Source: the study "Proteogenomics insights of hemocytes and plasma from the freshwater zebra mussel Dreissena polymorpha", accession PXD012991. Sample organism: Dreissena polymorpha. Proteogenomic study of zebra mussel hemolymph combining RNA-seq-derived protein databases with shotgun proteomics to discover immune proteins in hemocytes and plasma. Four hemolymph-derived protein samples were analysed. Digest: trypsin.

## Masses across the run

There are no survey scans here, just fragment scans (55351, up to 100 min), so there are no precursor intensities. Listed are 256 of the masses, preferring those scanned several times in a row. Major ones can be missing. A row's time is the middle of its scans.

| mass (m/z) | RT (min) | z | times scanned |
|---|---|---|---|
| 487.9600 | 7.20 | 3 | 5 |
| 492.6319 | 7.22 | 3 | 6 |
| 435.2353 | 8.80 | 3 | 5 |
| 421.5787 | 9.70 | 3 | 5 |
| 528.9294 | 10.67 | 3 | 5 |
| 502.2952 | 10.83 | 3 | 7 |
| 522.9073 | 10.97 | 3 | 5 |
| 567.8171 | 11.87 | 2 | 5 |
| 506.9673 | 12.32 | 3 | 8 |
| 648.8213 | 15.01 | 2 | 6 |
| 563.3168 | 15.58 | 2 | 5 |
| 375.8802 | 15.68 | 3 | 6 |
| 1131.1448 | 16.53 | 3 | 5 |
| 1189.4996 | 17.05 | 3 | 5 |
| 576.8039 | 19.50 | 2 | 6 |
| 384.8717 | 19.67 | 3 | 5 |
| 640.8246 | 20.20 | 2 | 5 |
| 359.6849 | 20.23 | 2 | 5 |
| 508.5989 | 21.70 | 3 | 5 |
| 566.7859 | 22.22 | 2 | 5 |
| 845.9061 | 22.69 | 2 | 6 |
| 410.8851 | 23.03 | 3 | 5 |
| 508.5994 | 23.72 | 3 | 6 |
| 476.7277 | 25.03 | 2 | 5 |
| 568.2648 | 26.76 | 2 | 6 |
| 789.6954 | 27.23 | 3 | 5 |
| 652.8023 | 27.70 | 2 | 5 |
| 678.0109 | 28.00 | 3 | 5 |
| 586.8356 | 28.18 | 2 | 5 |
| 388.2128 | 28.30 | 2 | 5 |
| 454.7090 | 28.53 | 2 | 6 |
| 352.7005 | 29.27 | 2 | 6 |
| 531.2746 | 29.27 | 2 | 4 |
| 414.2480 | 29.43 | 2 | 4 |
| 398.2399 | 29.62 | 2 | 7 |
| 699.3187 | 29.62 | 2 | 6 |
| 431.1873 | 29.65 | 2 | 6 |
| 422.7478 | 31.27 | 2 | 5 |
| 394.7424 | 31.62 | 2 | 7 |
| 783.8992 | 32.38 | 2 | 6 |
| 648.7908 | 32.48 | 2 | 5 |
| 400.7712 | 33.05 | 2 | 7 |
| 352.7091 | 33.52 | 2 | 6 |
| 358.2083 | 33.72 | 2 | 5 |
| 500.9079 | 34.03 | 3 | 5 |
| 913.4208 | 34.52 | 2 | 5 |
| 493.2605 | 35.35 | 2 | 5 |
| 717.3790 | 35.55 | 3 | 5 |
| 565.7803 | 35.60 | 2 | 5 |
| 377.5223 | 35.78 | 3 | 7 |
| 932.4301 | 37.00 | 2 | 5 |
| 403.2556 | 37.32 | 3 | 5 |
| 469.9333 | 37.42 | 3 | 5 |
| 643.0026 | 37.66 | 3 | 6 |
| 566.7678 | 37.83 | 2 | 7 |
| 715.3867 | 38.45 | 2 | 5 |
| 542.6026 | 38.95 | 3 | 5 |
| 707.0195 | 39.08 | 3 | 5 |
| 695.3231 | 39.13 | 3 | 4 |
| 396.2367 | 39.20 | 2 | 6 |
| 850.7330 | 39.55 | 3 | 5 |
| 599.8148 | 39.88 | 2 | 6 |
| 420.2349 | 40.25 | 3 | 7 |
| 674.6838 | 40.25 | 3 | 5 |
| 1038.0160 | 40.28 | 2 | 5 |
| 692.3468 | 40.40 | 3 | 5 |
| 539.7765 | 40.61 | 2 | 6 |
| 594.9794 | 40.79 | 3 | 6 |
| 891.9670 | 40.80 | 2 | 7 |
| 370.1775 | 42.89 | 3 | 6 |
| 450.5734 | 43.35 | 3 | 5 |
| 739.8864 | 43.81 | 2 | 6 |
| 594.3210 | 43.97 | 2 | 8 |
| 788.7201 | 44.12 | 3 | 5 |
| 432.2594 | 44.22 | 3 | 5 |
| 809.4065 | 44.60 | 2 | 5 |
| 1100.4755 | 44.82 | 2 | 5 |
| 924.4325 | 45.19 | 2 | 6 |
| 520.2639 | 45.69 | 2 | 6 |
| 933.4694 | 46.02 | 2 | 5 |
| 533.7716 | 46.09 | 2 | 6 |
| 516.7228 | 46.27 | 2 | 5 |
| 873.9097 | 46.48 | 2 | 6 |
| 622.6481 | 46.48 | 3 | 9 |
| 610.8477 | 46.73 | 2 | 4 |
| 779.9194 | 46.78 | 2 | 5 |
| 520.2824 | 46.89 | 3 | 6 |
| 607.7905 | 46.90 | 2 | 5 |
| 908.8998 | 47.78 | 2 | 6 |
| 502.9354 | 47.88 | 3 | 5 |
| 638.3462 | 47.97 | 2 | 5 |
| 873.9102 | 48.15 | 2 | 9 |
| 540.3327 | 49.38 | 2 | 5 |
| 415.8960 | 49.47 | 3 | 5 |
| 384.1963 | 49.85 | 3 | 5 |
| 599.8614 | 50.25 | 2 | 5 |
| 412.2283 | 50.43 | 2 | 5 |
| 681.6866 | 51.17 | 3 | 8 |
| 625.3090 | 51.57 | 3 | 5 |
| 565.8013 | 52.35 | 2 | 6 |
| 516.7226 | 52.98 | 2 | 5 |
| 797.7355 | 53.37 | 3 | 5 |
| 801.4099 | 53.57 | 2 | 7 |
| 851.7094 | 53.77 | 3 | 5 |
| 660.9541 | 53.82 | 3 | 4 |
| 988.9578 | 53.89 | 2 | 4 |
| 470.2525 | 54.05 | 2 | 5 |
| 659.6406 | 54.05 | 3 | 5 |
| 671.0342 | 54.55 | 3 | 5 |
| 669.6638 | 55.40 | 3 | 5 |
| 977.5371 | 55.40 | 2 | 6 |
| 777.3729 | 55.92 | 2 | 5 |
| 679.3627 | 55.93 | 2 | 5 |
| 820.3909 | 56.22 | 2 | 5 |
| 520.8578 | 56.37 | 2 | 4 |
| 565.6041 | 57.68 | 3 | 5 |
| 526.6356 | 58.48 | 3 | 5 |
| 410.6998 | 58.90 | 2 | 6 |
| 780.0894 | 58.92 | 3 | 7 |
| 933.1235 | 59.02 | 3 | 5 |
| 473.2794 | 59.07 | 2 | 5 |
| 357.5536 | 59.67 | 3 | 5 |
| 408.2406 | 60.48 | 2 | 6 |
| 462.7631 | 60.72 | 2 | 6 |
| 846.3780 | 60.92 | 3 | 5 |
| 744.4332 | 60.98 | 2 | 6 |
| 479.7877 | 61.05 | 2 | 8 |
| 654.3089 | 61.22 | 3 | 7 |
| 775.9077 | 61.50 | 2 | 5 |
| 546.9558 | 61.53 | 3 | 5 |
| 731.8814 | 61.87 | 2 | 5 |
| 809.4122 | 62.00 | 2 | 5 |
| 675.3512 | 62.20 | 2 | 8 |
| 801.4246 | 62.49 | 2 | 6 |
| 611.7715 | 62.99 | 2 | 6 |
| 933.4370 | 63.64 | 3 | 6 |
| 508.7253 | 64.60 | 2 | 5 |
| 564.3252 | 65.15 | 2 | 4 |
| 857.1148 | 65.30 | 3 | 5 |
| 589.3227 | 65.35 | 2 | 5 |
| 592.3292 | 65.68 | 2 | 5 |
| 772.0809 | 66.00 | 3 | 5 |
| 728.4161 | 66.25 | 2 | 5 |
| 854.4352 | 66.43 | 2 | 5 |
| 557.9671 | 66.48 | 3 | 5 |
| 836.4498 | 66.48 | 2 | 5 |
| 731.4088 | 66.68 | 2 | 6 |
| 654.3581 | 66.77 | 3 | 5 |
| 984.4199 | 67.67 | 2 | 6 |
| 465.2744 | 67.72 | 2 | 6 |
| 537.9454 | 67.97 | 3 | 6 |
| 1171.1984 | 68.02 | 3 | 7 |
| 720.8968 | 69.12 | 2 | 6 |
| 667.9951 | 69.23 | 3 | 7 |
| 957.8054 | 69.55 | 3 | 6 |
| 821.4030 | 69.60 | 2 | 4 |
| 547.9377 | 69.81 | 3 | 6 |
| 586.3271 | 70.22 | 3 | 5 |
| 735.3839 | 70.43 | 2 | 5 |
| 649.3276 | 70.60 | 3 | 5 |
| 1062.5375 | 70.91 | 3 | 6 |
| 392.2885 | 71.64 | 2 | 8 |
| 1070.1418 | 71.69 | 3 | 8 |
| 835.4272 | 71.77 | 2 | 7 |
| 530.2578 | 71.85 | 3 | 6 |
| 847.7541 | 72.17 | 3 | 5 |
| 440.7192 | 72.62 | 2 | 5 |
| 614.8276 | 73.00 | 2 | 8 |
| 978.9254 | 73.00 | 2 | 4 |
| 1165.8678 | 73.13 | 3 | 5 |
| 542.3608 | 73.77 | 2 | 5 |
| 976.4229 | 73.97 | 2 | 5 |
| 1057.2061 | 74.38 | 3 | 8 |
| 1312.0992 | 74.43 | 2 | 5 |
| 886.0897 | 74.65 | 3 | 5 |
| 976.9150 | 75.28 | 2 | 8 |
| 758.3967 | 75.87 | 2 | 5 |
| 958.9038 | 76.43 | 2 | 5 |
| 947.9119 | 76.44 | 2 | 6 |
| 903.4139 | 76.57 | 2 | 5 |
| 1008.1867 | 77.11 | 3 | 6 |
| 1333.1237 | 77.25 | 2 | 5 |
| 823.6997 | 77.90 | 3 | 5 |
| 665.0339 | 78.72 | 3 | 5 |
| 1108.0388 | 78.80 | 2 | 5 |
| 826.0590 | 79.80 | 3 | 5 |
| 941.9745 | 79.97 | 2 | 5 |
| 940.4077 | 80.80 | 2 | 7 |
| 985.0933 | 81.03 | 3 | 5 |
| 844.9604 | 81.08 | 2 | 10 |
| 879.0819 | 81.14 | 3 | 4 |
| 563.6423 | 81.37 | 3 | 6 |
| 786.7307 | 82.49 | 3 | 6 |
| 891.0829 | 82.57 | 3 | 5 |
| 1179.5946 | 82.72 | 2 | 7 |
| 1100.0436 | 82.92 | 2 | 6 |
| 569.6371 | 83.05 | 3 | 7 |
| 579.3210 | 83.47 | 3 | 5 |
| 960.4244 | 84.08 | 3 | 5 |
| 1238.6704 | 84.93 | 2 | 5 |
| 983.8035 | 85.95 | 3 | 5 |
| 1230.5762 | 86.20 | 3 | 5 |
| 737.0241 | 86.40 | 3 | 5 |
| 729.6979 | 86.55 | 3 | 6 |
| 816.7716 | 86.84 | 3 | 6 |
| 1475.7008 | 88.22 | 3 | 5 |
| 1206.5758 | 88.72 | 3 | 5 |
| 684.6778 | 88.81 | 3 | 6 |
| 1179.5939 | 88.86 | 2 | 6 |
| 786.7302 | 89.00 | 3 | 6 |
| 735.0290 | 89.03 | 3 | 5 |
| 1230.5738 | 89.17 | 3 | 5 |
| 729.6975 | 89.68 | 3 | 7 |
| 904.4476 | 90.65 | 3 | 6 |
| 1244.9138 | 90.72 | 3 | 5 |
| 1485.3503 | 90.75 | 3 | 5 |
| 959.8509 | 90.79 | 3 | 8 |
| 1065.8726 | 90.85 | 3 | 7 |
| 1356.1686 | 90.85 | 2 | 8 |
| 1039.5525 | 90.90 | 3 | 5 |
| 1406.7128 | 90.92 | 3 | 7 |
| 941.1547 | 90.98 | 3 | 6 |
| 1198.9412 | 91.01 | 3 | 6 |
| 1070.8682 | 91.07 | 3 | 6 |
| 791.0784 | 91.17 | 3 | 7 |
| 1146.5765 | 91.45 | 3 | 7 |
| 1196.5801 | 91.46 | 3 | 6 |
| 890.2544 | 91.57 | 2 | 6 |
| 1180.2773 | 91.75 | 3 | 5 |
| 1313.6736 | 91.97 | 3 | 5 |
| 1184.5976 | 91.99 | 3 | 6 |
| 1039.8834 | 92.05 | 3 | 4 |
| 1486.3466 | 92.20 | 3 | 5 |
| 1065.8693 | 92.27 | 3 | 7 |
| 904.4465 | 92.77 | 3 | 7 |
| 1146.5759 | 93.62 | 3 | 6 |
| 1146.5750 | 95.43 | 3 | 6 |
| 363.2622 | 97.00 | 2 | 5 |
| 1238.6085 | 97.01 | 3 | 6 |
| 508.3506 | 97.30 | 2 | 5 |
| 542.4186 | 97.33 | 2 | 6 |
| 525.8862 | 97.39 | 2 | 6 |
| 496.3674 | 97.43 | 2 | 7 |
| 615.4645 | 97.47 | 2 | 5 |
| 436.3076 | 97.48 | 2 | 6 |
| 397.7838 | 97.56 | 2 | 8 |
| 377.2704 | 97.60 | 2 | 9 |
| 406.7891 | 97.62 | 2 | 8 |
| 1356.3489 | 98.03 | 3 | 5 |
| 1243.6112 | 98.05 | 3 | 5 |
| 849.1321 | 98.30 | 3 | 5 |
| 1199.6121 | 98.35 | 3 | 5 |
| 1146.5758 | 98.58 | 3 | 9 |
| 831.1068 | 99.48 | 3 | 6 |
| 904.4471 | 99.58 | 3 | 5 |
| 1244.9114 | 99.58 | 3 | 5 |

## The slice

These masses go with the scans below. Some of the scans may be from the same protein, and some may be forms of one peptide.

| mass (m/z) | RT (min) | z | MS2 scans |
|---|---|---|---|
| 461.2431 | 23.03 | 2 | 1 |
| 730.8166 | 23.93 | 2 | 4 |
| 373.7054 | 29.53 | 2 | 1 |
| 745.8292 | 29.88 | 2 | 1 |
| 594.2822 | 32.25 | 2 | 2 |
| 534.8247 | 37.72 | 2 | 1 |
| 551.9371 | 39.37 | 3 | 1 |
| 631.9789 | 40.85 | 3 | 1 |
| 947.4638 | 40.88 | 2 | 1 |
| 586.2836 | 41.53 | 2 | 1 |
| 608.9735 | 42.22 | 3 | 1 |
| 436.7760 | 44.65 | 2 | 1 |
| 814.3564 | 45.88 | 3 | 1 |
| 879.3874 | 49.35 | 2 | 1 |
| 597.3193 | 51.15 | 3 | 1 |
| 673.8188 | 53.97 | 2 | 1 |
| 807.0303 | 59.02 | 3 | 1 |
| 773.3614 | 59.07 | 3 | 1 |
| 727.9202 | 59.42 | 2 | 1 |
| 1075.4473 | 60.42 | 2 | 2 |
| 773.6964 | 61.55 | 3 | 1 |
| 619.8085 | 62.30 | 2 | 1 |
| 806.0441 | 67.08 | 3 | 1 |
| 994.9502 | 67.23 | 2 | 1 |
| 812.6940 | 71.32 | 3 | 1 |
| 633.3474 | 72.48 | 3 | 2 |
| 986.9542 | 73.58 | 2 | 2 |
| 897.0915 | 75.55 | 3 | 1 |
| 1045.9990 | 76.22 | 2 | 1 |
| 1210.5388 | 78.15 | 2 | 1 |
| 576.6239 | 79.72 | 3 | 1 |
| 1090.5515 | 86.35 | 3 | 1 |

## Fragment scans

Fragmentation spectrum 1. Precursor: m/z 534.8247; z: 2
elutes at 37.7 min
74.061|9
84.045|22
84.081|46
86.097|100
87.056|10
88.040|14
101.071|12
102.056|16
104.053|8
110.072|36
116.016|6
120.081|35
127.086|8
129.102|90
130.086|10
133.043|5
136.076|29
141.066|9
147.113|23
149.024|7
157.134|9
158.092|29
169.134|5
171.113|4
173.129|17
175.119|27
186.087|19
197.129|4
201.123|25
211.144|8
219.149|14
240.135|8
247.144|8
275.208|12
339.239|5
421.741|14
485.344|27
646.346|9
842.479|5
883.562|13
Best candidate: NADGLLPIKK
Assignment confidence: very likely
Protein: Fibronectin type III-like domain-containing protein (DPMN_050007, A0A9D4HLU8)
Explained peaks: 84.081 [imm. K-NH3], 86.097 [imm. L/I], 87.056 [a1], 88.040 [imm. D], 129.102 [y1-H2O], 130.086 [y1-NH3], 147.113 [y1], 158.092 [a2], 186.087 [b2], 275.208 [y2], 339.239 [internal-PIK], 485.344 [y4], 883.562 [y8]

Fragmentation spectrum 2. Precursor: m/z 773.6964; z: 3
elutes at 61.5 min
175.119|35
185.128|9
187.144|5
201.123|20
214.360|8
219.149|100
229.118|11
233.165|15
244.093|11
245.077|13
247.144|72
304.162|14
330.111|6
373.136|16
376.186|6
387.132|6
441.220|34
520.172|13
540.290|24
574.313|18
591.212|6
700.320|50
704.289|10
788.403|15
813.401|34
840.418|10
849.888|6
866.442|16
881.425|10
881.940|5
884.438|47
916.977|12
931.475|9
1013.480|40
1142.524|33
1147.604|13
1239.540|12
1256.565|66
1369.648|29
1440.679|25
Best candidate: VFIDEQM(ox)ALNEEALC(cam)VHER
Assignment confidence: near certain
Protein: serine--tRNA ligase (DPMN_004336, A0A9D4MSH3)
Explained peaks: 175.119 [y1], 185.128 [internal-AL], 201.123 [internal-ID-CO], 219.149 [a2], 229.118 [internal-ID], 244.093 [internal-NE], 245.077 [internal-DE], 247.144 [b2], 304.162 [y2], 373.136 [internal-DEQ], 376.186 [internal-FID], 441.220 [y3], 520.172 [internal-DEQM(ox)], 540.290 [y4], 700.320 [y5], 813.401 [y6], 849.888 [y14-NH3^2], 884.438 [y7], 1013.480 [y8], 1142.524 [y9], 1239.540 [y10-NH3], 1256.565 [y10], 1369.648 [y11], 1440.679 [y12]

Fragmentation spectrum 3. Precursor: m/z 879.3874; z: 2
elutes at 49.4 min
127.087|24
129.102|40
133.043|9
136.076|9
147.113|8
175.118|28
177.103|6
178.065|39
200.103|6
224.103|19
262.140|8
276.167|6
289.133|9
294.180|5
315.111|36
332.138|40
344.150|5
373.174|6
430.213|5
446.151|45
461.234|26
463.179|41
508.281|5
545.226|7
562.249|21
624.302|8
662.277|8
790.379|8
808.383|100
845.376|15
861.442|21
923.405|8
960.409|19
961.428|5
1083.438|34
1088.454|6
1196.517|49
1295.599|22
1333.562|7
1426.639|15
Best candidate: C(cam)K(carb)MVIC(cam)DPSYAQDK
Assignment confidence: very likely
Other possibilities: (carb)-C(cam)KMVIC(cam)DPSYAQDK (long shot)
The peaks do not settle the modification site.
Protein: Rab GDP dissociation inhibitor (DPMN_121140, A0A9D4GSZ6)
Explained peaks (top candidate): 129.102 [y1-H2O], 133.043 [a1], 136.076 [imm. Y], 147.113 [y1], 200.103 [internal-AQ], 262.140 [y2], 315.111 [b2-NH3], 332.138 [b2], 373.174 [y3-NH3], 446.151 [b3-NH3], 461.234 [y4], 463.179 [b3], 545.226 [b4-NH3], 562.249 [b4], 624.302 [y5], 662.277 [internal-PSYAQD], 790.379 [y7-H2O], 808.383 [y7], 923.405 [y8], 1083.438 [y9], 1196.517 [y10], 1295.599 [y11], 1426.639 [y12]

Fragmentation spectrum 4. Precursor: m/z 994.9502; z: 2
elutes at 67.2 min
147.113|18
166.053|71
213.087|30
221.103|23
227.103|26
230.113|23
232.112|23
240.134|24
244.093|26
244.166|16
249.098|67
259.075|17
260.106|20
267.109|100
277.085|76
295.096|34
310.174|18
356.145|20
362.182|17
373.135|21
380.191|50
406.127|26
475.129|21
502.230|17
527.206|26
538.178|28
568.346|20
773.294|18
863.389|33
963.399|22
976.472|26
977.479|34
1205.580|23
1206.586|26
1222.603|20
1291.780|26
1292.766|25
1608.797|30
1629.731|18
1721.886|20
Best candidate: EKFDFTQVNLTQNEEM(ox)
Assignment confidence: very likely
Protein: Rab GDP dissociation inhibitor (DPMN_121140, A0A9D4GSZ6)
Explained peaks: 166.053 [y1], 240.134 [b2-H2O], 277.085 [y2-H2O], 295.096 [y2], 373.135 [internal-NEE], 406.127 [y3-H2O], 502.230 [b4-H2O], 538.178 [y4], 977.479 [b8-H2O], 1205.580 [b10-NH3], 1206.586 [b10-NH3 isotope], 1222.603 [b10]

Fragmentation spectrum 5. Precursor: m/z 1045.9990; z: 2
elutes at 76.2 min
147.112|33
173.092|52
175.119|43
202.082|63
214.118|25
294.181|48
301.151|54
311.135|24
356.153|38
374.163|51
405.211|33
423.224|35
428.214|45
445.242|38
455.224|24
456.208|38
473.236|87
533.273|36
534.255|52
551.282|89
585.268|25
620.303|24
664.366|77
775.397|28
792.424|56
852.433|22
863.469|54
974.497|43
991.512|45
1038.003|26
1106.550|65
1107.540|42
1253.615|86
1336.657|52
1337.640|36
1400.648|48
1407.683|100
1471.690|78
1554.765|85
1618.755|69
Best candidate: ATSNVFAM(ox)FDQAQIQEFK
Assignment confidence: near certain
Protein: EF-hand domain-containing protein (DPMN_084397, A0A9D3YE82)
Explained peaks: 147.112 [y1], 173.092 [b2], 202.082 [internal-SN], 214.118 [internal-NV], 294.181 [y2], 301.151 [internal-SNV], 356.153 [b4-H2O], 374.163 [b4], 405.211 [y3-H2O], 423.224 [y3], 445.242 [a5], 455.224 [b5-H2O], 456.208 [b5-NH3], 473.236 [b5], 533.273 [y4-H2O], 534.255 [y4-NH3], 551.282 [y4], 620.303 [b6], 664.366 [y5], 775.397 [y6-NH3], 792.424 [y6], 863.469 [y7], 974.497 [y8-NH3], 991.512 [y8], 1106.550 [y9], 1253.615 [y10], 1336.657 [y11-CH4SO], 1400.648 [y11], 1407.683 [y12-CH4SO], 1471.690 [y12], 1554.765 [y13-CH4SO], 1618.755 [y13]

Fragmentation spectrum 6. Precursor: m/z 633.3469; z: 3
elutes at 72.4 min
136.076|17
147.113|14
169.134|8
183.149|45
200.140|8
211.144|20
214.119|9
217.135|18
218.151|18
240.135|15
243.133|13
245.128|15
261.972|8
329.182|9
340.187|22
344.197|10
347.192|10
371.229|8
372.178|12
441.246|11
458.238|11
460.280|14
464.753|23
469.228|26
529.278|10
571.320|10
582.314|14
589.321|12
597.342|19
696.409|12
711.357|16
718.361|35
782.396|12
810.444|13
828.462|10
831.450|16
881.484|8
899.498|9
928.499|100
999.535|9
Best candidate: EKLPFVNAAPIEELEAK
Assignment confidence: near certain
Protein: serine--tRNA ligase (DPMN_004336, A0A9D4MSH3)
Explained peaks: 147.113 [y1], 183.149 [internal-LP-CO], 200.140 [y2-H2O], 211.144 [internal-LP], 214.119 [internal-VN], 217.135 [internal-PF-CO], 218.151 [y2], 240.135 [b2-H2O], 243.133 [internal-IE], 245.128 [internal-PF], 329.182 [y3-H2O], 340.187 [internal-PIE], 344.197 [internal-PFV], 347.192 [y3], 371.229 [b3], 372.178 [internal-IEE], 441.246 [b8-H2O^2], 458.238 [internal-PFVN], 460.280 [y4], 464.753 [y8^2], 469.228 [internal-PIEE], 529.278 [internal-PFVNA], 582.314 [internal-PIEEL], 589.321 [y5], 597.342 [b5-H2O], 696.409 [b6-H2O], 711.357 [internal-PIEELE], 718.361 [y6], 810.444 [b7-H2O], 828.462 [b7], 831.450 [y7], 881.484 [b8-H2O], 899.498 [b8], 928.499 [y8], 999.535 [y9]

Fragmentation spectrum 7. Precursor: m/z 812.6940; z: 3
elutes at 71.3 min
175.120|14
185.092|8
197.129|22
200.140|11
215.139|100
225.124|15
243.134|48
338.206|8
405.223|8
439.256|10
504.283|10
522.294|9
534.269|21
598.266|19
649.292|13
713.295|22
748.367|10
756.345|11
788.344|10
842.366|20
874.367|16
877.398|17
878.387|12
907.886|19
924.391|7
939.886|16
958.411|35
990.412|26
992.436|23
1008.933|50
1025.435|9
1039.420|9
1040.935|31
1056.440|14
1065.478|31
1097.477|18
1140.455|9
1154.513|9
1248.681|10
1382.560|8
Best candidate: ELLTTMGDRFTDDEVDEM(ox)FR
Assignment confidence: near certain
Protein: EF-hand domain-containing protein (DPMN_084397, A0A9D3YE82)
Explained peaks: 175.120 [y1], 215.139 [a2], 225.124 [b2-H2O], 243.134 [b2], 338.206 [b3-H2O], 405.223 [y3-CH4SO], 439.256 [b4-H2O], 534.269 [y4-CH4SO], 598.266 [y4], 649.292 [y5-CH4SO], 713.295 [y5], 748.367 [y6-CH4SO], 756.345 [y12-CH4SO^2], 788.344 [y12^2], 842.366 [y14-CH4SO^2], 874.367 [y14^2], 907.886 [y15-CH4SO^2], 939.886 [y15^2], 958.411 [y16-CH4SO^2], 990.412 [y16^2], 992.436 [y8-CH4SO], 1008.933 [y17-CH4SO^2], 1040.935 [y17^2], 1056.440 [y8], 1065.478 [y18-CH4SO^2], 1097.477 [y18^2]

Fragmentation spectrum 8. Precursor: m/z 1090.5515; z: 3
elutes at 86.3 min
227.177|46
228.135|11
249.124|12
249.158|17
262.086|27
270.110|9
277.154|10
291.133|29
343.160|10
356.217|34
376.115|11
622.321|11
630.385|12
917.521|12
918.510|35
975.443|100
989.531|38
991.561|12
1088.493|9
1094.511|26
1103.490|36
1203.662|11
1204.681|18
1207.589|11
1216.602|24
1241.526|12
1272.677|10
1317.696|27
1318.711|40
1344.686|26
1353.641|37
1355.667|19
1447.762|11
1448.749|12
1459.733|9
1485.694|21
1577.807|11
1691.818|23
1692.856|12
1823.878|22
Best candidate: no reliable match

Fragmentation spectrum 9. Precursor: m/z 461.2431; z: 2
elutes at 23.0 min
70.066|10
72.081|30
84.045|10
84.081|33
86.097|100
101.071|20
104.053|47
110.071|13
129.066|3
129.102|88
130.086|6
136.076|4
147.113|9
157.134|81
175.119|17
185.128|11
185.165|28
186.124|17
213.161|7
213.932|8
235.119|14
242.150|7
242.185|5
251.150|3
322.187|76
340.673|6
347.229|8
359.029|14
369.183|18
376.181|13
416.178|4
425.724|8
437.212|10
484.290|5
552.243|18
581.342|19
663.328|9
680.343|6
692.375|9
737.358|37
Best candidate: ALGKDDFR
Assignment confidence: near certain
Protein: dihydropyrimidinase (DPMN_006551, A0A9D4MVN4)
Explained peaks: 84.081 [imm. K-NH3], 86.097 [imm. L/I], 157.134 [a2], 175.119 [y1], 185.128 [b2], 186.124 [internal-GK], 242.150 [b3], 322.187 [y2], 340.673 [y5^2], 369.183 [y6^2], 416.178 [internal-GKDD], 425.724 [y7^2], 437.212 [y3], 552.243 [y4], 680.343 [y5], 737.358 [y6]

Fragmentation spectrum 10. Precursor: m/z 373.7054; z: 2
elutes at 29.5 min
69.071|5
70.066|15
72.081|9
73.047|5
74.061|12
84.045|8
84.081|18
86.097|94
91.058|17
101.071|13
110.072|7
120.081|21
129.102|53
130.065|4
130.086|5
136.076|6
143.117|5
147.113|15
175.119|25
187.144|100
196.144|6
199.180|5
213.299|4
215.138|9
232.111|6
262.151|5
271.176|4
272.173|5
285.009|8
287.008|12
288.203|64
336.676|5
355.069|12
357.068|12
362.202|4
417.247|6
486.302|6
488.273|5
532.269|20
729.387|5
Best candidate: no reliable match

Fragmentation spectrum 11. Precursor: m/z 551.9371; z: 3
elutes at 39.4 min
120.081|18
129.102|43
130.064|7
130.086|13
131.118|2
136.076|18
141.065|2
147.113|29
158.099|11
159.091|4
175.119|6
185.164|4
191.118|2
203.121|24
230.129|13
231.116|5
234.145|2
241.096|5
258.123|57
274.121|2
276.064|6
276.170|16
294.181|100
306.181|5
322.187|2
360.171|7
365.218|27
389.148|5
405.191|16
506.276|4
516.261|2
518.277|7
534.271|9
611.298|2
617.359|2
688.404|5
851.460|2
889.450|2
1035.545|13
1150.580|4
Best candidate: MVIC(cam)DPSYAQDKVK
Assignment confidence: near certain
Protein: Rab GDP dissociation inhibitor (DPMN_121140, A0A9D4GSZ6)
Explained peaks: 129.102 [y1-H2O], 130.086 [y1-NH3], 136.076 [imm. Y], 147.113 [y1], 203.121 [a2], 231.116 [b2], 389.148 [internal-IC(cam)D], 518.277 [y9^2], 617.359 [y5], 688.404 [y6], 851.460 [y7], 1035.545 [y9], 1150.580 [y10]

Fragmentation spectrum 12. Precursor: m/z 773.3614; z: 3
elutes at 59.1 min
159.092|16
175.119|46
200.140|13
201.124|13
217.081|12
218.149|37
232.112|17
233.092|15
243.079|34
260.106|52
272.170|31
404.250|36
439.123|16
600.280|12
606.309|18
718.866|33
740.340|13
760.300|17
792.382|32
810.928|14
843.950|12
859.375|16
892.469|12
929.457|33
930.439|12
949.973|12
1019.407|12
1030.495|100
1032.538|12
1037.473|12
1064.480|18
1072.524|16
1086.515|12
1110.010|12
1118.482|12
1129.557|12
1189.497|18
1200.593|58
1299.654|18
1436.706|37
Best candidate: VC(cam)C(cam)DYALHVAVTHWSDSVAK
Assignment confidence: near certain
Protein: dihydropyrimidinase (DPMN_006551, A0A9D4MVN4)
Explained peaks: 159.092 [imm. W], 200.140 [y2-H2O], 201.124 [y2-NH3], 218.149 [y2], 232.112 [a2], 260.106 [b2], 404.250 [y4], 606.309 [y6], 718.866 [y13^2], 740.340 [y19^3], 792.382 [y7], 810.928 [y15^2], 892.469 [y16^2], 929.457 [y8], 949.973 [y17^2], 1019.407 [b8], 1030.495 [y9], 1110.010 [y19^2], 1118.482 [b9], 1129.557 [y10], 1189.497 [b10], 1200.593 [y11], 1299.654 [y12], 1436.706 [y13]

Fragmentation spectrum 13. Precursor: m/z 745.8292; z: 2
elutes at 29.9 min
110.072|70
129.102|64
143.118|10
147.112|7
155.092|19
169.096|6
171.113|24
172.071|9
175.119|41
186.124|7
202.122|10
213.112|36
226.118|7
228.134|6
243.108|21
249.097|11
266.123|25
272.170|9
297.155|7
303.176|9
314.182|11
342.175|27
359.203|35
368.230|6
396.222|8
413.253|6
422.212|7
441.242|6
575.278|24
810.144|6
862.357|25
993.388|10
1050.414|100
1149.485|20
Best candidate: VAGNVGMDGDTDSPR
Assignment confidence: near certain
Protein: DMAP1-binding domain-containing protein (DPMN_172146, A0A9D4E2E3)
Explained peaks: 143.118 [a2], 171.113 [b2], 172.071 [internal-GN], 175.119 [y1], 228.134 [b3], 243.108 [internal-AGN], 272.170 [y2], 314.182 [a4], 342.175 [b4], 359.203 [y3], 413.253 [a5], 441.242 [b5], 575.278 [y5], 862.357 [y8], 993.388 [y9], 1050.414 [y10], 1149.485 [y11]

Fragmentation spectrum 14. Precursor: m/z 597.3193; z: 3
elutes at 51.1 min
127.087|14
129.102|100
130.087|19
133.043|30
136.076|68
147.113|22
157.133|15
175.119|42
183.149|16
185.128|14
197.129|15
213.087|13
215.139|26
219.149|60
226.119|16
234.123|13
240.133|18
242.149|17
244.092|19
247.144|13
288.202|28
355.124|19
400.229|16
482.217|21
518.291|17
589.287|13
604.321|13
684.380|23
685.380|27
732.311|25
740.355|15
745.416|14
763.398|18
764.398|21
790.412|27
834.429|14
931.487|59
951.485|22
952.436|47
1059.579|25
Best candidate: FVQDQLKGENITELR
Assignment confidence: near certain
Protein: Trafficking protein particle complex subunit (DPMN_053925, A0A9D4CNR9)
Explained peaks: 175.119 [y1], 219.149 [a2], 247.144 [b2], 288.202 [y2], 518.291 [y4], 745.416 [y6], 763.398 [y13-H2O^2], 931.487 [y8], 1059.579 [y9]

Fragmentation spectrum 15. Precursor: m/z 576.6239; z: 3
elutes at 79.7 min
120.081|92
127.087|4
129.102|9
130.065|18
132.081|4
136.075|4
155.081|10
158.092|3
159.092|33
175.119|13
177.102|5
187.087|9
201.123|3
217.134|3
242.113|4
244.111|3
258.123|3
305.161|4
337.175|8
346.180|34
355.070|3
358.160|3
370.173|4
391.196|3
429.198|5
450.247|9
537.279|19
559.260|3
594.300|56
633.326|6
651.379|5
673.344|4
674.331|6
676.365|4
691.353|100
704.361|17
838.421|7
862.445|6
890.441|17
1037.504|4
Best candidate: KFDLEAWFPGSGAFR
Assignment confidence: near certain
Protein: serine--tRNA ligase (DPMN_004336, A0A9D4MSH3)
Explained peaks: 120.081 [imm. F], 127.087 [internal-PG-CO], 155.081 [internal-PG], 158.092 [y1-NH3], 159.092 [imm. W], 175.119 [y1], 242.113 [internal-PGS], 258.123 [internal-AW], 305.161 [y2-NH3], 337.175 [y7-H2O^2], 346.180 [y7^2], 358.160 [internal-DLE], 370.173 [internal-PGSGA], 391.196 [b3], 429.198 [internal-DLEA], 450.247 [y4], 537.279 [y5], 594.300 [y6], 633.326 [b5], 673.344 [y7-H2O], 674.331 [y7-NH3], 676.365 [a6], 691.353 [y7], 704.361 [b6], 838.421 [y8], 862.445 [a7], 890.441 [b7], 1037.504 [b8]

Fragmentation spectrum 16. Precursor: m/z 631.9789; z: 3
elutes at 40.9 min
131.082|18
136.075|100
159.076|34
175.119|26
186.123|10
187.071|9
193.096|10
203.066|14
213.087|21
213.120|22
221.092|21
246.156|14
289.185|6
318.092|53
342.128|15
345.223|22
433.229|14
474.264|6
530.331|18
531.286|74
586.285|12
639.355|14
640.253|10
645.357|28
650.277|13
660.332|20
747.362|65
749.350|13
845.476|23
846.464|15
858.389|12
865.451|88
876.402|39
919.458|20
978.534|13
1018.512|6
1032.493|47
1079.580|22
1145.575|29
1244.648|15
Best candidate: YGEDGKVIGVESEGEVAR
Assignment confidence: near certain
Protein: Rab GDP dissociation inhibitor (DPMN_121140, A0A9D4GSZ6)
Explained peaks: 136.075 [imm. Y], 159.076 [internal-GE-CO], 175.119 [y1], 186.123 [internal-GK], 187.071 [internal-GE], 193.096 [a2], 221.092 [b2], 246.156 [y2], 345.223 [y3], 474.264 [y4], 531.286 [y5], 650.277 [b6], 660.332 [y6], 747.362 [y7], 749.350 [b7], 858.389 [y8-H2O], 876.402 [y8], 919.458 [b9], 1018.512 [b10], 1032.493 [y10], 1145.575 [y11], 1244.648 [y12]

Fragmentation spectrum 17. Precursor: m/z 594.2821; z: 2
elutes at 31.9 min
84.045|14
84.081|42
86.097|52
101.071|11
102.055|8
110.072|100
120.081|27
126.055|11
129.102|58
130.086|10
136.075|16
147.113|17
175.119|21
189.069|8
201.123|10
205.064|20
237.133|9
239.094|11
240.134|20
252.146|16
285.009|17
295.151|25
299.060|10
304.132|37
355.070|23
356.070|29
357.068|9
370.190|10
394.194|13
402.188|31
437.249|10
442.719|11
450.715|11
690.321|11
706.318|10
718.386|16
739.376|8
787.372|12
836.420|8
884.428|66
Best candidate: M(ox)GVPPPETMGR
Assignment confidence: near certain
Protein: Rab GDP dissociation inhibitor (DPMN_121140, A0A9D4GSZ6)
Explained peaks: 84.045 [imm. E-H2O], 102.055 [imm. E], 175.119 [y1], 205.064 [b2], 240.134 [b3-CH4SO], 304.132 [b3], 394.194 [y7^2], 442.719 [y8^2], 690.321 [y6], 706.318 [b7-H2O], 787.372 [y7], 884.428 [y8]

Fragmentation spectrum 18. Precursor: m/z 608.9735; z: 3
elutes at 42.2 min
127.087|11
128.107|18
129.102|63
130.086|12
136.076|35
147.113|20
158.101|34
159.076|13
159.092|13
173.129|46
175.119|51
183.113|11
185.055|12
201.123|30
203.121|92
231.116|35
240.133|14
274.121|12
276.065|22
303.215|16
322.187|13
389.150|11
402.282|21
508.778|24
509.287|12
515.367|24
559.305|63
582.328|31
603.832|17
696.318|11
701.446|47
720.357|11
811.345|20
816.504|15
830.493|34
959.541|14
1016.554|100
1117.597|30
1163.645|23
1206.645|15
Best candidate: not identified

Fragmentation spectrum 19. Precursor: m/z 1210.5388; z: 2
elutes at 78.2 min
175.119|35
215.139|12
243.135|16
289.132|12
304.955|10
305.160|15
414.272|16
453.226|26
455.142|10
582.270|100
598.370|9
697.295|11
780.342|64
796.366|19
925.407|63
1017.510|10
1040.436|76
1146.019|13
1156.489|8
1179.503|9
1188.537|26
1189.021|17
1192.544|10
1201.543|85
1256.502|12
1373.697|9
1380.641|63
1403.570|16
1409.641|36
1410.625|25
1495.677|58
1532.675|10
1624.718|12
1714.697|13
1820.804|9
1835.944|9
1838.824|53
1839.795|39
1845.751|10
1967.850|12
Relative to scan 7, this peptide measures about 16.00 Da lighter. The peaks in common include that scan's b2 and y1. Shifted by that mass, divided by the ion's charge: scan 7's y4 to 582.270, y5 to 697.295, y8 to 1040.436, y12^2 to 780.342.
Best candidate: ELLTTMGDRFTDDEVDEMFR
Assignment confidence: near certain
Protein: EF-hand domain-containing protein (DPMN_084397, A0A9D3YE82)
Explained peaks: 175.119 [y1], 215.139 [a2], 243.135 [b2], 305.160 [y2-NH3], 453.226 [y3], 582.270 [y4], 697.295 [y5], 780.342 [y12^2], 796.366 [y6], 925.407 [y7], 1017.510 [b9], 1040.436 [y8], 1146.019 [y19^2], 1201.543 [precursor-H2O^2], 1256.502 [y10], 1380.641 [b12], 1403.570 [y11], 1495.677 [b13], 1624.718 [b14], 1714.697 [y14-NH3], 1820.804 [b16-H2O], 1838.824 [b16], 1845.751 [y15-NH3], 1967.850 [b17]

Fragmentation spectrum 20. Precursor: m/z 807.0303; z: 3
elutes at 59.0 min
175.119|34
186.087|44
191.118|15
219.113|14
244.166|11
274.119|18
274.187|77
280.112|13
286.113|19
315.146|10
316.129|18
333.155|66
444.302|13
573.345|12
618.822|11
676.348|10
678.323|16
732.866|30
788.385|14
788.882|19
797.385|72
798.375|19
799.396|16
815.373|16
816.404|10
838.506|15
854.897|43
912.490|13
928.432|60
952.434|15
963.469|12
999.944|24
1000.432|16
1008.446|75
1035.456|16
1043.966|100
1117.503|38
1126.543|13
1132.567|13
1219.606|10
Best candidate: NAFAC(cam)FDENNSGYINEERLR
Assignment confidence: near certain
Protein: EF-hand domain-containing protein (DPMN_084397, A0A9D3YE82)
Explained peaks: 175.119 [y1], 186.087 [b2], 191.118 [internal-AF-CO], 219.113 [internal-AF], 315.146 [b3-H2O], 316.129 [b3-NH3], 333.155 [b3], 444.302 [y3], 573.345 [y4], 618.822 [y10^2], 732.866 [y12^2], 788.385 [y13-H2O^2], 788.882 [y13-H2O^2 isotope], 797.385 [y13^2], 854.897 [y14^2], 912.490 [y7-NH3], 928.432 [y15^2], 999.944 [y16-NH3^2], 1008.446 [y16^2], 1035.456 [y17-NH3^2], 1043.966 [y17^2], 1117.503 [y18^2], 1132.567 [y9-NH3], 1219.606 [y10-NH3]

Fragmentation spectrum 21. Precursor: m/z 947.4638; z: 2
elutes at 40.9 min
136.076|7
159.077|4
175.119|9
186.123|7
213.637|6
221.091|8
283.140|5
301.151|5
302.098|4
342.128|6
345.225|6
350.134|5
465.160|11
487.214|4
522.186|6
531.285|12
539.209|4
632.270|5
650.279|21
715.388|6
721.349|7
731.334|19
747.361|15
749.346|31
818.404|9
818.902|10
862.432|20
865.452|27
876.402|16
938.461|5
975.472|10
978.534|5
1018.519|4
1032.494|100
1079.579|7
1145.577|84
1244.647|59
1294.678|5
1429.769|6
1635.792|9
The same neutral mass as scan 16, at another charge and at about the same time. Shared peaks include that scan's y1, y3, y5, y7, y8, y10, y11 and y12.
Best candidate: YGEDGKVIGVESEGEVAR
Assignment confidence: near certain
Protein: Rab GDP dissociation inhibitor (DPMN_121140, A0A9D4GSZ6)
Explained peaks: 136.076 [imm. Y], 175.119 [y1], 186.123 [internal-GK], 221.091 [b2], 301.151 [internal-DGK], 302.098 [internal-GED], 345.225 [y3], 350.134 [b3], 465.160 [b4], 522.186 [b5], 531.285 [y5], 632.270 [b6-H2O], 650.279 [b6], 715.388 [y14^2], 721.349 [a7], 731.334 [b7-H2O], 747.361 [y7], 749.346 [b7], 862.432 [b8], 876.402 [y8], 938.461 [precursor-H2O^2], 975.472 [y9], 1018.519 [b10], 1032.494 [y10], 1145.577 [y11], 1244.647 [y12], 1429.769 [y14]

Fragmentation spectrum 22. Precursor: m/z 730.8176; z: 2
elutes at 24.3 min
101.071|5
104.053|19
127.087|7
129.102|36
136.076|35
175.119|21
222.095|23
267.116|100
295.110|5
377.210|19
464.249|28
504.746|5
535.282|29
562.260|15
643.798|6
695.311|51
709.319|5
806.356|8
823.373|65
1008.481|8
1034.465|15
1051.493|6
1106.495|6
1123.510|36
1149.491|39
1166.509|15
Best candidate: unidentified

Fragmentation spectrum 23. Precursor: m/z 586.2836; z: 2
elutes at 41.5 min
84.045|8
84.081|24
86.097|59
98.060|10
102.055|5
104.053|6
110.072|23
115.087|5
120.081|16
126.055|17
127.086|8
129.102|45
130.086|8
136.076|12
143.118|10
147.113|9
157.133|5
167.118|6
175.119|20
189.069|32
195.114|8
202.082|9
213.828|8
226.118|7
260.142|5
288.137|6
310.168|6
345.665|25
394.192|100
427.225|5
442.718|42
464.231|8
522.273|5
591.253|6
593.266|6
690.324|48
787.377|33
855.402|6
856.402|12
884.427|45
Compared with scan 17, this peptide measures about 16.00 Da lighter. Shared peaks include scan 17's y1, y6, y7, y7^2, y8 and y8^2. Moved by the same mass: scan 17's b2 to 189.069, b3 to 288.137.
Best candidate: MGVPPPETMGR
Assignment confidence: near certain
Protein: Rab GDP dissociation inhibitor (DPMN_121140, A0A9D4GSZ6)
Explained peaks: 84.045 [imm. E-H2O], 102.055 [imm. E], 104.053 [imm. M], 167.118 [internal-PP-CO], 175.119 [y1], 189.069 [b2], 195.114 [internal-PP], 260.142 [a3], 288.137 [b3], 345.665 [y6^2], 394.192 [y7^2], 442.718 [y8^2], 464.231 [y4], 593.266 [y5], 690.324 [y6], 787.377 [y7], 884.427 [y8]

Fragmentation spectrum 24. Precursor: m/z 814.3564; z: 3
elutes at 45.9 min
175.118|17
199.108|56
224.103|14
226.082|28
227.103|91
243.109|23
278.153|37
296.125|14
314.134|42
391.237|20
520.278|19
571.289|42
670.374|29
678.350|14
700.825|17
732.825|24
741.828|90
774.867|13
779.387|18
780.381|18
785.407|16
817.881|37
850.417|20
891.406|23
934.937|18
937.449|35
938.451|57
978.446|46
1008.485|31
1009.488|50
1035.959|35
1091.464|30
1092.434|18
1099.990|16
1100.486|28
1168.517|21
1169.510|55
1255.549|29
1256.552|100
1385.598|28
Best candidate: NQQDSSFSFSGDQIDDNQPRR
Assignment confidence: very likely
Protein: dihydropyrimidinase (DPMN_006551, A0A9D4MVN4)
Explained peaks: 175.118 [y1], 226.082 [b2-NH3], 243.109 [b2], 571.289 [y9^2], 670.374 [y5], 700.825 [y12^2], 785.407 [y6], 817.881 [y14^2], 891.406 [y15^2], 934.937 [y16^2], 978.446 [y17^2], 1035.959 [y18^2], 1099.990 [y19^2], 1100.486 [y19^2 isotope]

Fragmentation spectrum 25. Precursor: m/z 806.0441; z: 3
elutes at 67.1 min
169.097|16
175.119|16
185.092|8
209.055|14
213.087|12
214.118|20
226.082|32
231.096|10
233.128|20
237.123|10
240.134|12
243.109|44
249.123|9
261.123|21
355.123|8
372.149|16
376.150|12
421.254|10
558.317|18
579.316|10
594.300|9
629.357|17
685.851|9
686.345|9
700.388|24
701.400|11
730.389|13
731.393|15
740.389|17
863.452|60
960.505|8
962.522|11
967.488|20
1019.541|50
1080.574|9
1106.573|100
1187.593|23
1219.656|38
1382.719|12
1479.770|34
Best candidate: NQETYGEDPYLSGVYAAHFVR
Assignment confidence: near certain
Protein: Fibronectin type III-like domain-containing protein (DPMN_050007, A0A9D4HLU8)
Explained peaks: 175.119 [y1], 185.092 [internal-DP-CO], 213.087 [internal-DP], 226.082 [b2-NH3], 231.096 [internal-ET], 233.128 [internal-PY-CO], 243.109 [b2], 261.123 [internal-PY], 355.123 [b3-NH3], 372.149 [b3], 376.150 [internal-DPY], 421.254 [y3], 558.317 [y4], 629.357 [y5], 700.388 [y6], 740.389 [y13^2], 863.452 [y7], 962.522 [y8], 1019.541 [y9], 1106.573 [y10], 1219.656 [y11], 1382.719 [y12], 1479.770 [y13]

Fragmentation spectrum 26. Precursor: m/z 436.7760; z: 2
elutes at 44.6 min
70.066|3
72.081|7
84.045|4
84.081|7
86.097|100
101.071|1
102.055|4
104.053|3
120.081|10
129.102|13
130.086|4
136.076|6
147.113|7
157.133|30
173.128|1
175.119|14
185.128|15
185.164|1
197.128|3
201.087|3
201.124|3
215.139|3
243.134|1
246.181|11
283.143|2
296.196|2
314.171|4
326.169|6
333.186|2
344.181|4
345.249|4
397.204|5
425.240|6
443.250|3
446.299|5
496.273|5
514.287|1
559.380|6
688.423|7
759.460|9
Best candidate: LAELTVVK
Assignment confidence: near certain
Protein: serine--tRNA ligase (DPMN_004336, A0A9D4MSH3)
Explained peaks: 72.081 [imm. V], 84.045 [imm. E-H2O], 84.081 [imm. K-NH3], 86.097 [imm. L/I], 102.055 [imm. E], 129.102 [y1-H2O], 130.086 [y1-NH3], 147.113 [y1], 157.133 [a2], 173.128 [internal-TV-CO], 185.128 [b2], 201.087 [internal-AE], 201.124 [internal-TV], 215.139 [y4-NH3^2], 243.134 [internal-EL], 246.181 [y2], 314.171 [b3], 326.169 [internal-ELT-H2O], 344.181 [internal-ELT], 345.249 [y3], 443.250 [internal-ELTV], 446.299 [y4], 559.380 [y5], 688.423 [y6], 759.460 [y7]

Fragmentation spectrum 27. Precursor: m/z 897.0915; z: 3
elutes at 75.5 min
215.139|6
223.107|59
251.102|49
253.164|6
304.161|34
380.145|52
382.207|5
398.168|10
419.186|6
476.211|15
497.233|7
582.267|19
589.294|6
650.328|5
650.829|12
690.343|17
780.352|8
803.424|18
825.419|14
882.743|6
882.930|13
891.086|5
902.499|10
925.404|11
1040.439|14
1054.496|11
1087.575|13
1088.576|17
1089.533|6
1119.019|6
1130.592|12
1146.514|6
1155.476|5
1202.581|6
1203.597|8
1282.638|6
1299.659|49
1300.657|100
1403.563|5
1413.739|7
Relative to scan 19, the neutral mass is about 269.19 Da heavier. Shared peaks include that scan's y4, y7, y8, y11 and y12^2.
Best candidate: LRELLTTMGDRFTDDEVDEMFR
Assignment confidence: very likely
Protein: EF-hand domain-containing protein (DPMN_084397, A0A9D3YE82)
Explained peaks: 253.164 [b2-NH3], 382.207 [b3-NH3], 582.267 [y4], 780.352 [y12^2], 825.419 [b14^2], 882.930 [b15^2], 891.086 [precursor-H2O^3], 925.404 [y7], 1040.439 [y8], 1054.496 [b18^2], 1119.019 [b19^2], 1130.592 [b10], 1155.476 [y9], 1403.563 [y11]

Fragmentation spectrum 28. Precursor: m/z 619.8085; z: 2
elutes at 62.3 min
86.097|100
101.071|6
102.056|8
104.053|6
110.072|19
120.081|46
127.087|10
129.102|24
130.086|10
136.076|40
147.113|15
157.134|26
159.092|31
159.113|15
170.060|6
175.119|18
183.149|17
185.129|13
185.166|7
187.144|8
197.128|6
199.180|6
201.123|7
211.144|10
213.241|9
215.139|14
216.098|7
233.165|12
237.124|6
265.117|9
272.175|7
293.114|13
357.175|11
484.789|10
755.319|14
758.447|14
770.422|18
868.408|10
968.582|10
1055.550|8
Best candidate: LAWLSTDSMSK
Assignment confidence: very likely
Protein: DMAP1-binding domain-containing protein (DPMN_172146, A0A9D4E2E3)
Explained peaks: 86.097 [imm. L/I], 104.053 [imm. M], 129.102 [y1-H2O], 130.086 [y1-NH3], 147.113 [y1], 157.134 [a2], 159.092 [imm. W], 185.129 [b2], 755.319 [y7], 868.408 [y8]

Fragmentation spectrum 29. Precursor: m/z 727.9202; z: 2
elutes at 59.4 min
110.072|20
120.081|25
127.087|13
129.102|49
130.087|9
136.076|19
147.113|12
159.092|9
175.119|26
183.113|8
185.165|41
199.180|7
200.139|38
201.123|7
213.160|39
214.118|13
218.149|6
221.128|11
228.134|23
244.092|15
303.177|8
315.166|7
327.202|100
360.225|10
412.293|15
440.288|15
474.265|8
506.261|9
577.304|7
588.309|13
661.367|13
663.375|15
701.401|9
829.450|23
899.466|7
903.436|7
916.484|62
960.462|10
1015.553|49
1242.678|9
Best candidate: IVNIVSGALNNAAAK
Assignment confidence: near certain
Protein: serine--tRNA ligase (DPMN_004336, A0A9D4MSH3)
Explained peaks: 129.102 [y1-H2O], 130.087 [y1-NH3], 147.113 [y1], 185.165 [a2], 200.139 [y2-H2O], 201.123 [y2-NH3], 213.160 [b2], 214.118 [internal-VN], 218.149 [y2], 228.134 [internal-NI], 315.166 [internal-VSGA], 327.202 [b3], 360.225 [y4], 412.293 [a4], 440.288 [b4], 474.265 [y5], 588.309 [y6], 701.401 [y7], 829.450 [y9], 899.466 [y10-NH3], 916.484 [y10], 1015.553 [y11], 1242.678 [y13]

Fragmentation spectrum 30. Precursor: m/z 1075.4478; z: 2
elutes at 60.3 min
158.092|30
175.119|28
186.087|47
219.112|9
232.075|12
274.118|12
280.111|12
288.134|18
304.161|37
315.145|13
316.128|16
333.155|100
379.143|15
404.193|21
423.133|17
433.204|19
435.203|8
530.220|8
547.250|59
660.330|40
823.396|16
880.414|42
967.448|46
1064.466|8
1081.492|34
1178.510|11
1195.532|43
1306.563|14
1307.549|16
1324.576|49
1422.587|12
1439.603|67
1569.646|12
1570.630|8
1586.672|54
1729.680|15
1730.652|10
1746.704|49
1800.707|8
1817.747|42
Relative to scan 20, the neutral mass is about 269.19 Da lighter. Recurring here: that scan's b2, b3 and y1. Moved by the same mass: that scan's y4 to 304.161 (y2 here).
Best candidate: NAFAC(cam)FDENNSGYINEER
Assignment confidence: near certain
Protein: EF-hand domain-containing protein (DPMN_084397, A0A9D3YE82)
Explained peaks: 158.092 [a2], 175.119 [y1], 186.087 [b2], 219.112 [internal-AF], 232.075 [internal-AC(cam)], 304.161 [y2], 315.145 [b3-H2O], 316.128 [b3-NH3], 333.155 [b3], 379.143 [internal-FAC(cam)], 404.193 [b4], 423.133 [internal-C(cam)FD], 433.204 [y3], 530.220 [y4-NH3], 547.250 [y4], 660.330 [y5], 823.396 [y6], 880.414 [y7], 967.448 [y8], 1064.466 [y9-NH3], 1081.492 [y9], 1178.510 [y10-NH3], 1195.532 [y10], 1306.563 [y11-H2O], 1307.549 [y11-NH3], 1324.576 [y11], 1422.587 [y12-NH3], 1439.603 [y12], 1569.646 [y13-NH3], 1586.672 [y13], 1729.680 [y14-NH3], 1746.704 [y14], 1800.707 [y15-NH3], 1817.747 [y15]

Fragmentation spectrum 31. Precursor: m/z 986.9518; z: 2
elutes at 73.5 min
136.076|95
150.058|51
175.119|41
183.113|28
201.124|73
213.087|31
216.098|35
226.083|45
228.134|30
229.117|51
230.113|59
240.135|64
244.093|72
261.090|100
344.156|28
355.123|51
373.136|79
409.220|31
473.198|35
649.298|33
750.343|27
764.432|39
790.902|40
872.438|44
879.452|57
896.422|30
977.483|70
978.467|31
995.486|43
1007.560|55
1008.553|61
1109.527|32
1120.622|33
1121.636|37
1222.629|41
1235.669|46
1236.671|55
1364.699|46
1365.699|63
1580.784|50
Best candidate: EKFDFTQVNLTQNEEM
Assignment confidence: very likely
Protein: Rab GDP dissociation inhibitor (DPMN_121140, A0A9D4GSZ6)
Explained peaks: 150.058 [y1], 240.135 [b2-H2O], 261.090 [y2-H2O], 344.156 [internal-TQN], 373.136 [internal-NEE], 473.198 [internal-TQNE], 649.298 [b5-H2O], 750.343 [b6-H2O], 896.422 [b7], 977.483 [b8-H2O], 978.467 [b8-NH3], 995.486 [b8], 1109.527 [b9], 1222.629 [b10]

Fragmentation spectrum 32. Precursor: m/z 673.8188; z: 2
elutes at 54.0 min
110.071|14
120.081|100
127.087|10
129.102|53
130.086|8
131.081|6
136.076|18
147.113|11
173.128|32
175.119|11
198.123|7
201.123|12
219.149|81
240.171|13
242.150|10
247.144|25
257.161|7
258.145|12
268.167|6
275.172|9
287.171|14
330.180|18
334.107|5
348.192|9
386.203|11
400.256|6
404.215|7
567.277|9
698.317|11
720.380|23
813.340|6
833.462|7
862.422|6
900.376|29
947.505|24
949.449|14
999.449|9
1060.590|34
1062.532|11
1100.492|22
Best candidate: FVTVSDMYEQK
Assignment confidence: near certain
Protein: Rab GDP dissociation inhibitor (DPMN_121140, A0A9D4GSZ6)
Explained peaks: 120.081 [imm. F], 129.102 [y1-H2O], 130.086 [y1-NH3], 136.076 [imm. Y], 147.113 [y1], 173.128 [internal-VT-CO], 201.123 [internal-VT], 219.149 [a2], 247.144 [b2], 257.161 [y2-H2O], 258.145 [y2-NH3], 275.172 [y2], 330.180 [b3-H2O], 334.107 [internal-SDM], 348.192 [b3], 386.203 [y3-H2O], 404.215 [y3], 567.277 [y4], 698.317 [y5], 813.340 [y6], 900.376 [y7], 999.449 [y8], 1100.492 [y9]

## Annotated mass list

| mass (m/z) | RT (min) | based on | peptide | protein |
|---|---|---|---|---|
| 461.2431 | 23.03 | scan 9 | ALGKDDFR | dihydropyrimidinase (A0A9D4MVN4) |
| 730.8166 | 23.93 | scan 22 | unassigned | - |
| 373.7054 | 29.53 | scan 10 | unassigned | - |
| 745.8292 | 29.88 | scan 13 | VAGNVGMDGDTDSPR | DMAP1-binding domain-containing protein (A0A9D4E2E3) |
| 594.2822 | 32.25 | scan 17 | M(ox)GVPPPETMGR | Rab GDP dissociation inhibitor (A0A9D4GSZ6) |
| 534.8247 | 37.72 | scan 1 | NADGLLPIKK | Fibronectin type III-like domain-containing protein (A0A9D4HLU8) |
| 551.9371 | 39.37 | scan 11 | MVIC(cam)DPSYAQDKVK | Rab GDP dissociation inhibitor (A0A9D4GSZ6) |
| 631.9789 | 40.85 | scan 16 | YGEDGKVIGVESEGEVAR | Rab GDP dissociation inhibitor (A0A9D4GSZ6) |
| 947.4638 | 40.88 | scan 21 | YGEDGKVIGVESEGEVAR | Rab GDP dissociation inhibitor (A0A9D4GSZ6) |
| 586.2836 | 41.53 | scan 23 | MGVPPPETMGR | Rab GDP dissociation inhibitor (A0A9D4GSZ6) |
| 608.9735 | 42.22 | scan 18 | unassigned | - |
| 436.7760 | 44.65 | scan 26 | LAELTVVK | serine--tRNA ligase (A0A9D4MSH3) |
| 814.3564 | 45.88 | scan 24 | NQQDSSFSFSGDQIDDNQPRR | dihydropyrimidinase (A0A9D4MVN4) |
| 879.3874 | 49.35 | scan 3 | C(cam)K(carb)MVIC(cam)DPSYAQDK (site uncertain) | Rab GDP dissociation inhibitor (A0A9D4GSZ6) |
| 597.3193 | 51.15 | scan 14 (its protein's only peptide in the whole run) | FVQDQLKGENITELR | Trafficking protein particle complex subunit (A0A9D4CNR9) (rests on one peptide) |
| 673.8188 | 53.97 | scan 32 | FVTVSDMYEQK | Rab GDP dissociation inhibitor (A0A9D4GSZ6) |
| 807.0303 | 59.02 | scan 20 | NAFAC(cam)FDENNSGYINEERLR | EF-hand domain-containing protein (A0A9D3YE82) |
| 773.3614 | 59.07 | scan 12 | VC(cam)C(cam)DYALHVAVTHWSDSVAK | dihydropyrimidinase (A0A9D4MVN4) |
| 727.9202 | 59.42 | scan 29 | IVNIVSGALNNAAAK | serine--tRNA ligase (A0A9D4MSH3) |
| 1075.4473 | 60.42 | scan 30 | NAFAC(cam)FDENNSGYINEER | EF-hand domain-containing protein (A0A9D3YE82) |
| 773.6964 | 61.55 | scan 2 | VFIDEQM(ox)ALNEEALC(cam)VHER | serine--tRNA ligase (A0A9D4MSH3) |
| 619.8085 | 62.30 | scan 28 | LAWLSTDSMSK | DMAP1-binding domain-containing protein (A0A9D4E2E3) |
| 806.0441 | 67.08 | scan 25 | NQETYGEDPYLSGVYAAHFVR | Fibronectin type III-like domain-containing protein (A0A9D4HLU8) |
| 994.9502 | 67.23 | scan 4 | EKFDFTQVNLTQNEEM(ox) | Rab GDP dissociation inhibitor (A0A9D4GSZ6) |
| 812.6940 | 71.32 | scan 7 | ELLTTMGDRFTDDEVDEM(ox)FR | EF-hand domain-containing protein (A0A9D3YE82) |
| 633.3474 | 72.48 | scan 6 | EKLPFVNAAPIEELEAK | serine--tRNA ligase (A0A9D4MSH3) |
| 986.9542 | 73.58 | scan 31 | EKFDFTQVNLTQNEEM | Rab GDP dissociation inhibitor (A0A9D4GSZ6) |
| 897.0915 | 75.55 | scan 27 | LRELLTTMGDRFTDDEVDEMFR | EF-hand domain-containing protein (A0A9D3YE82) |
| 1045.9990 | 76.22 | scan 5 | ATSNVFAM(ox)FDQAQIQEFK | EF-hand domain-containing protein (A0A9D3YE82) |
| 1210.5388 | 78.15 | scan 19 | ELLTTMGDRFTDDEVDEMFR | EF-hand domain-containing protein (A0A9D3YE82) |
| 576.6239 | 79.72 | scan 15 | KFDLEAWFPGSGAFR | serine--tRNA ligase (A0A9D4MSH3) |
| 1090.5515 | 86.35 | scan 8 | unassigned | - |

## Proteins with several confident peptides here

- Scans 1 and 25: 2 peptides of Fibronectin type III-like domain-containing protein (DPMN_050007, A0A9D4HLU8). These scans cover residues 153-173 and 385-394 of its 738 residues.
- Scans 2, 6, 15, 26 and 29: 5 peptides of serine--tRNA ligase (DPMN_004336, A0A9D4MSH3). These scans cover residues 96-103, 109-127, 361-390 and 465-481 of its 515 residues.
- Scans 3, 4, 11, 16, 17, 21, 23, 31 and 32: 6 peptides of Rab GDP dissociation inhibitor (DPMN_121140, A0A9D4GSZ6). These scans cover residues 58-68, 260-293, 381-391 and 428-443 of its 443 residues.
- Scans 5, 7, 19, 20, 27 and 30: 5 peptides of EF-hand domain-containing protein (DPMN_084397, A0A9D3YE82). These scans cover residues 19-36 and 106-145 of its 172 residues.
- Scans 9, 12 and 24: 3 peptides of dihydropyrimidinase (DPMN_006551, A0A9D4MVN4). These scans cover residues 121-140, 332-339 and 537-557 of its 574 residues.
- Scans 13 and 28: 2 peptides of DMAP1-binding domain-containing protein (DPMN_172146, A0A9D4E2E3). These scans cover residues 212-226 and 447-457 of its 1550 residues.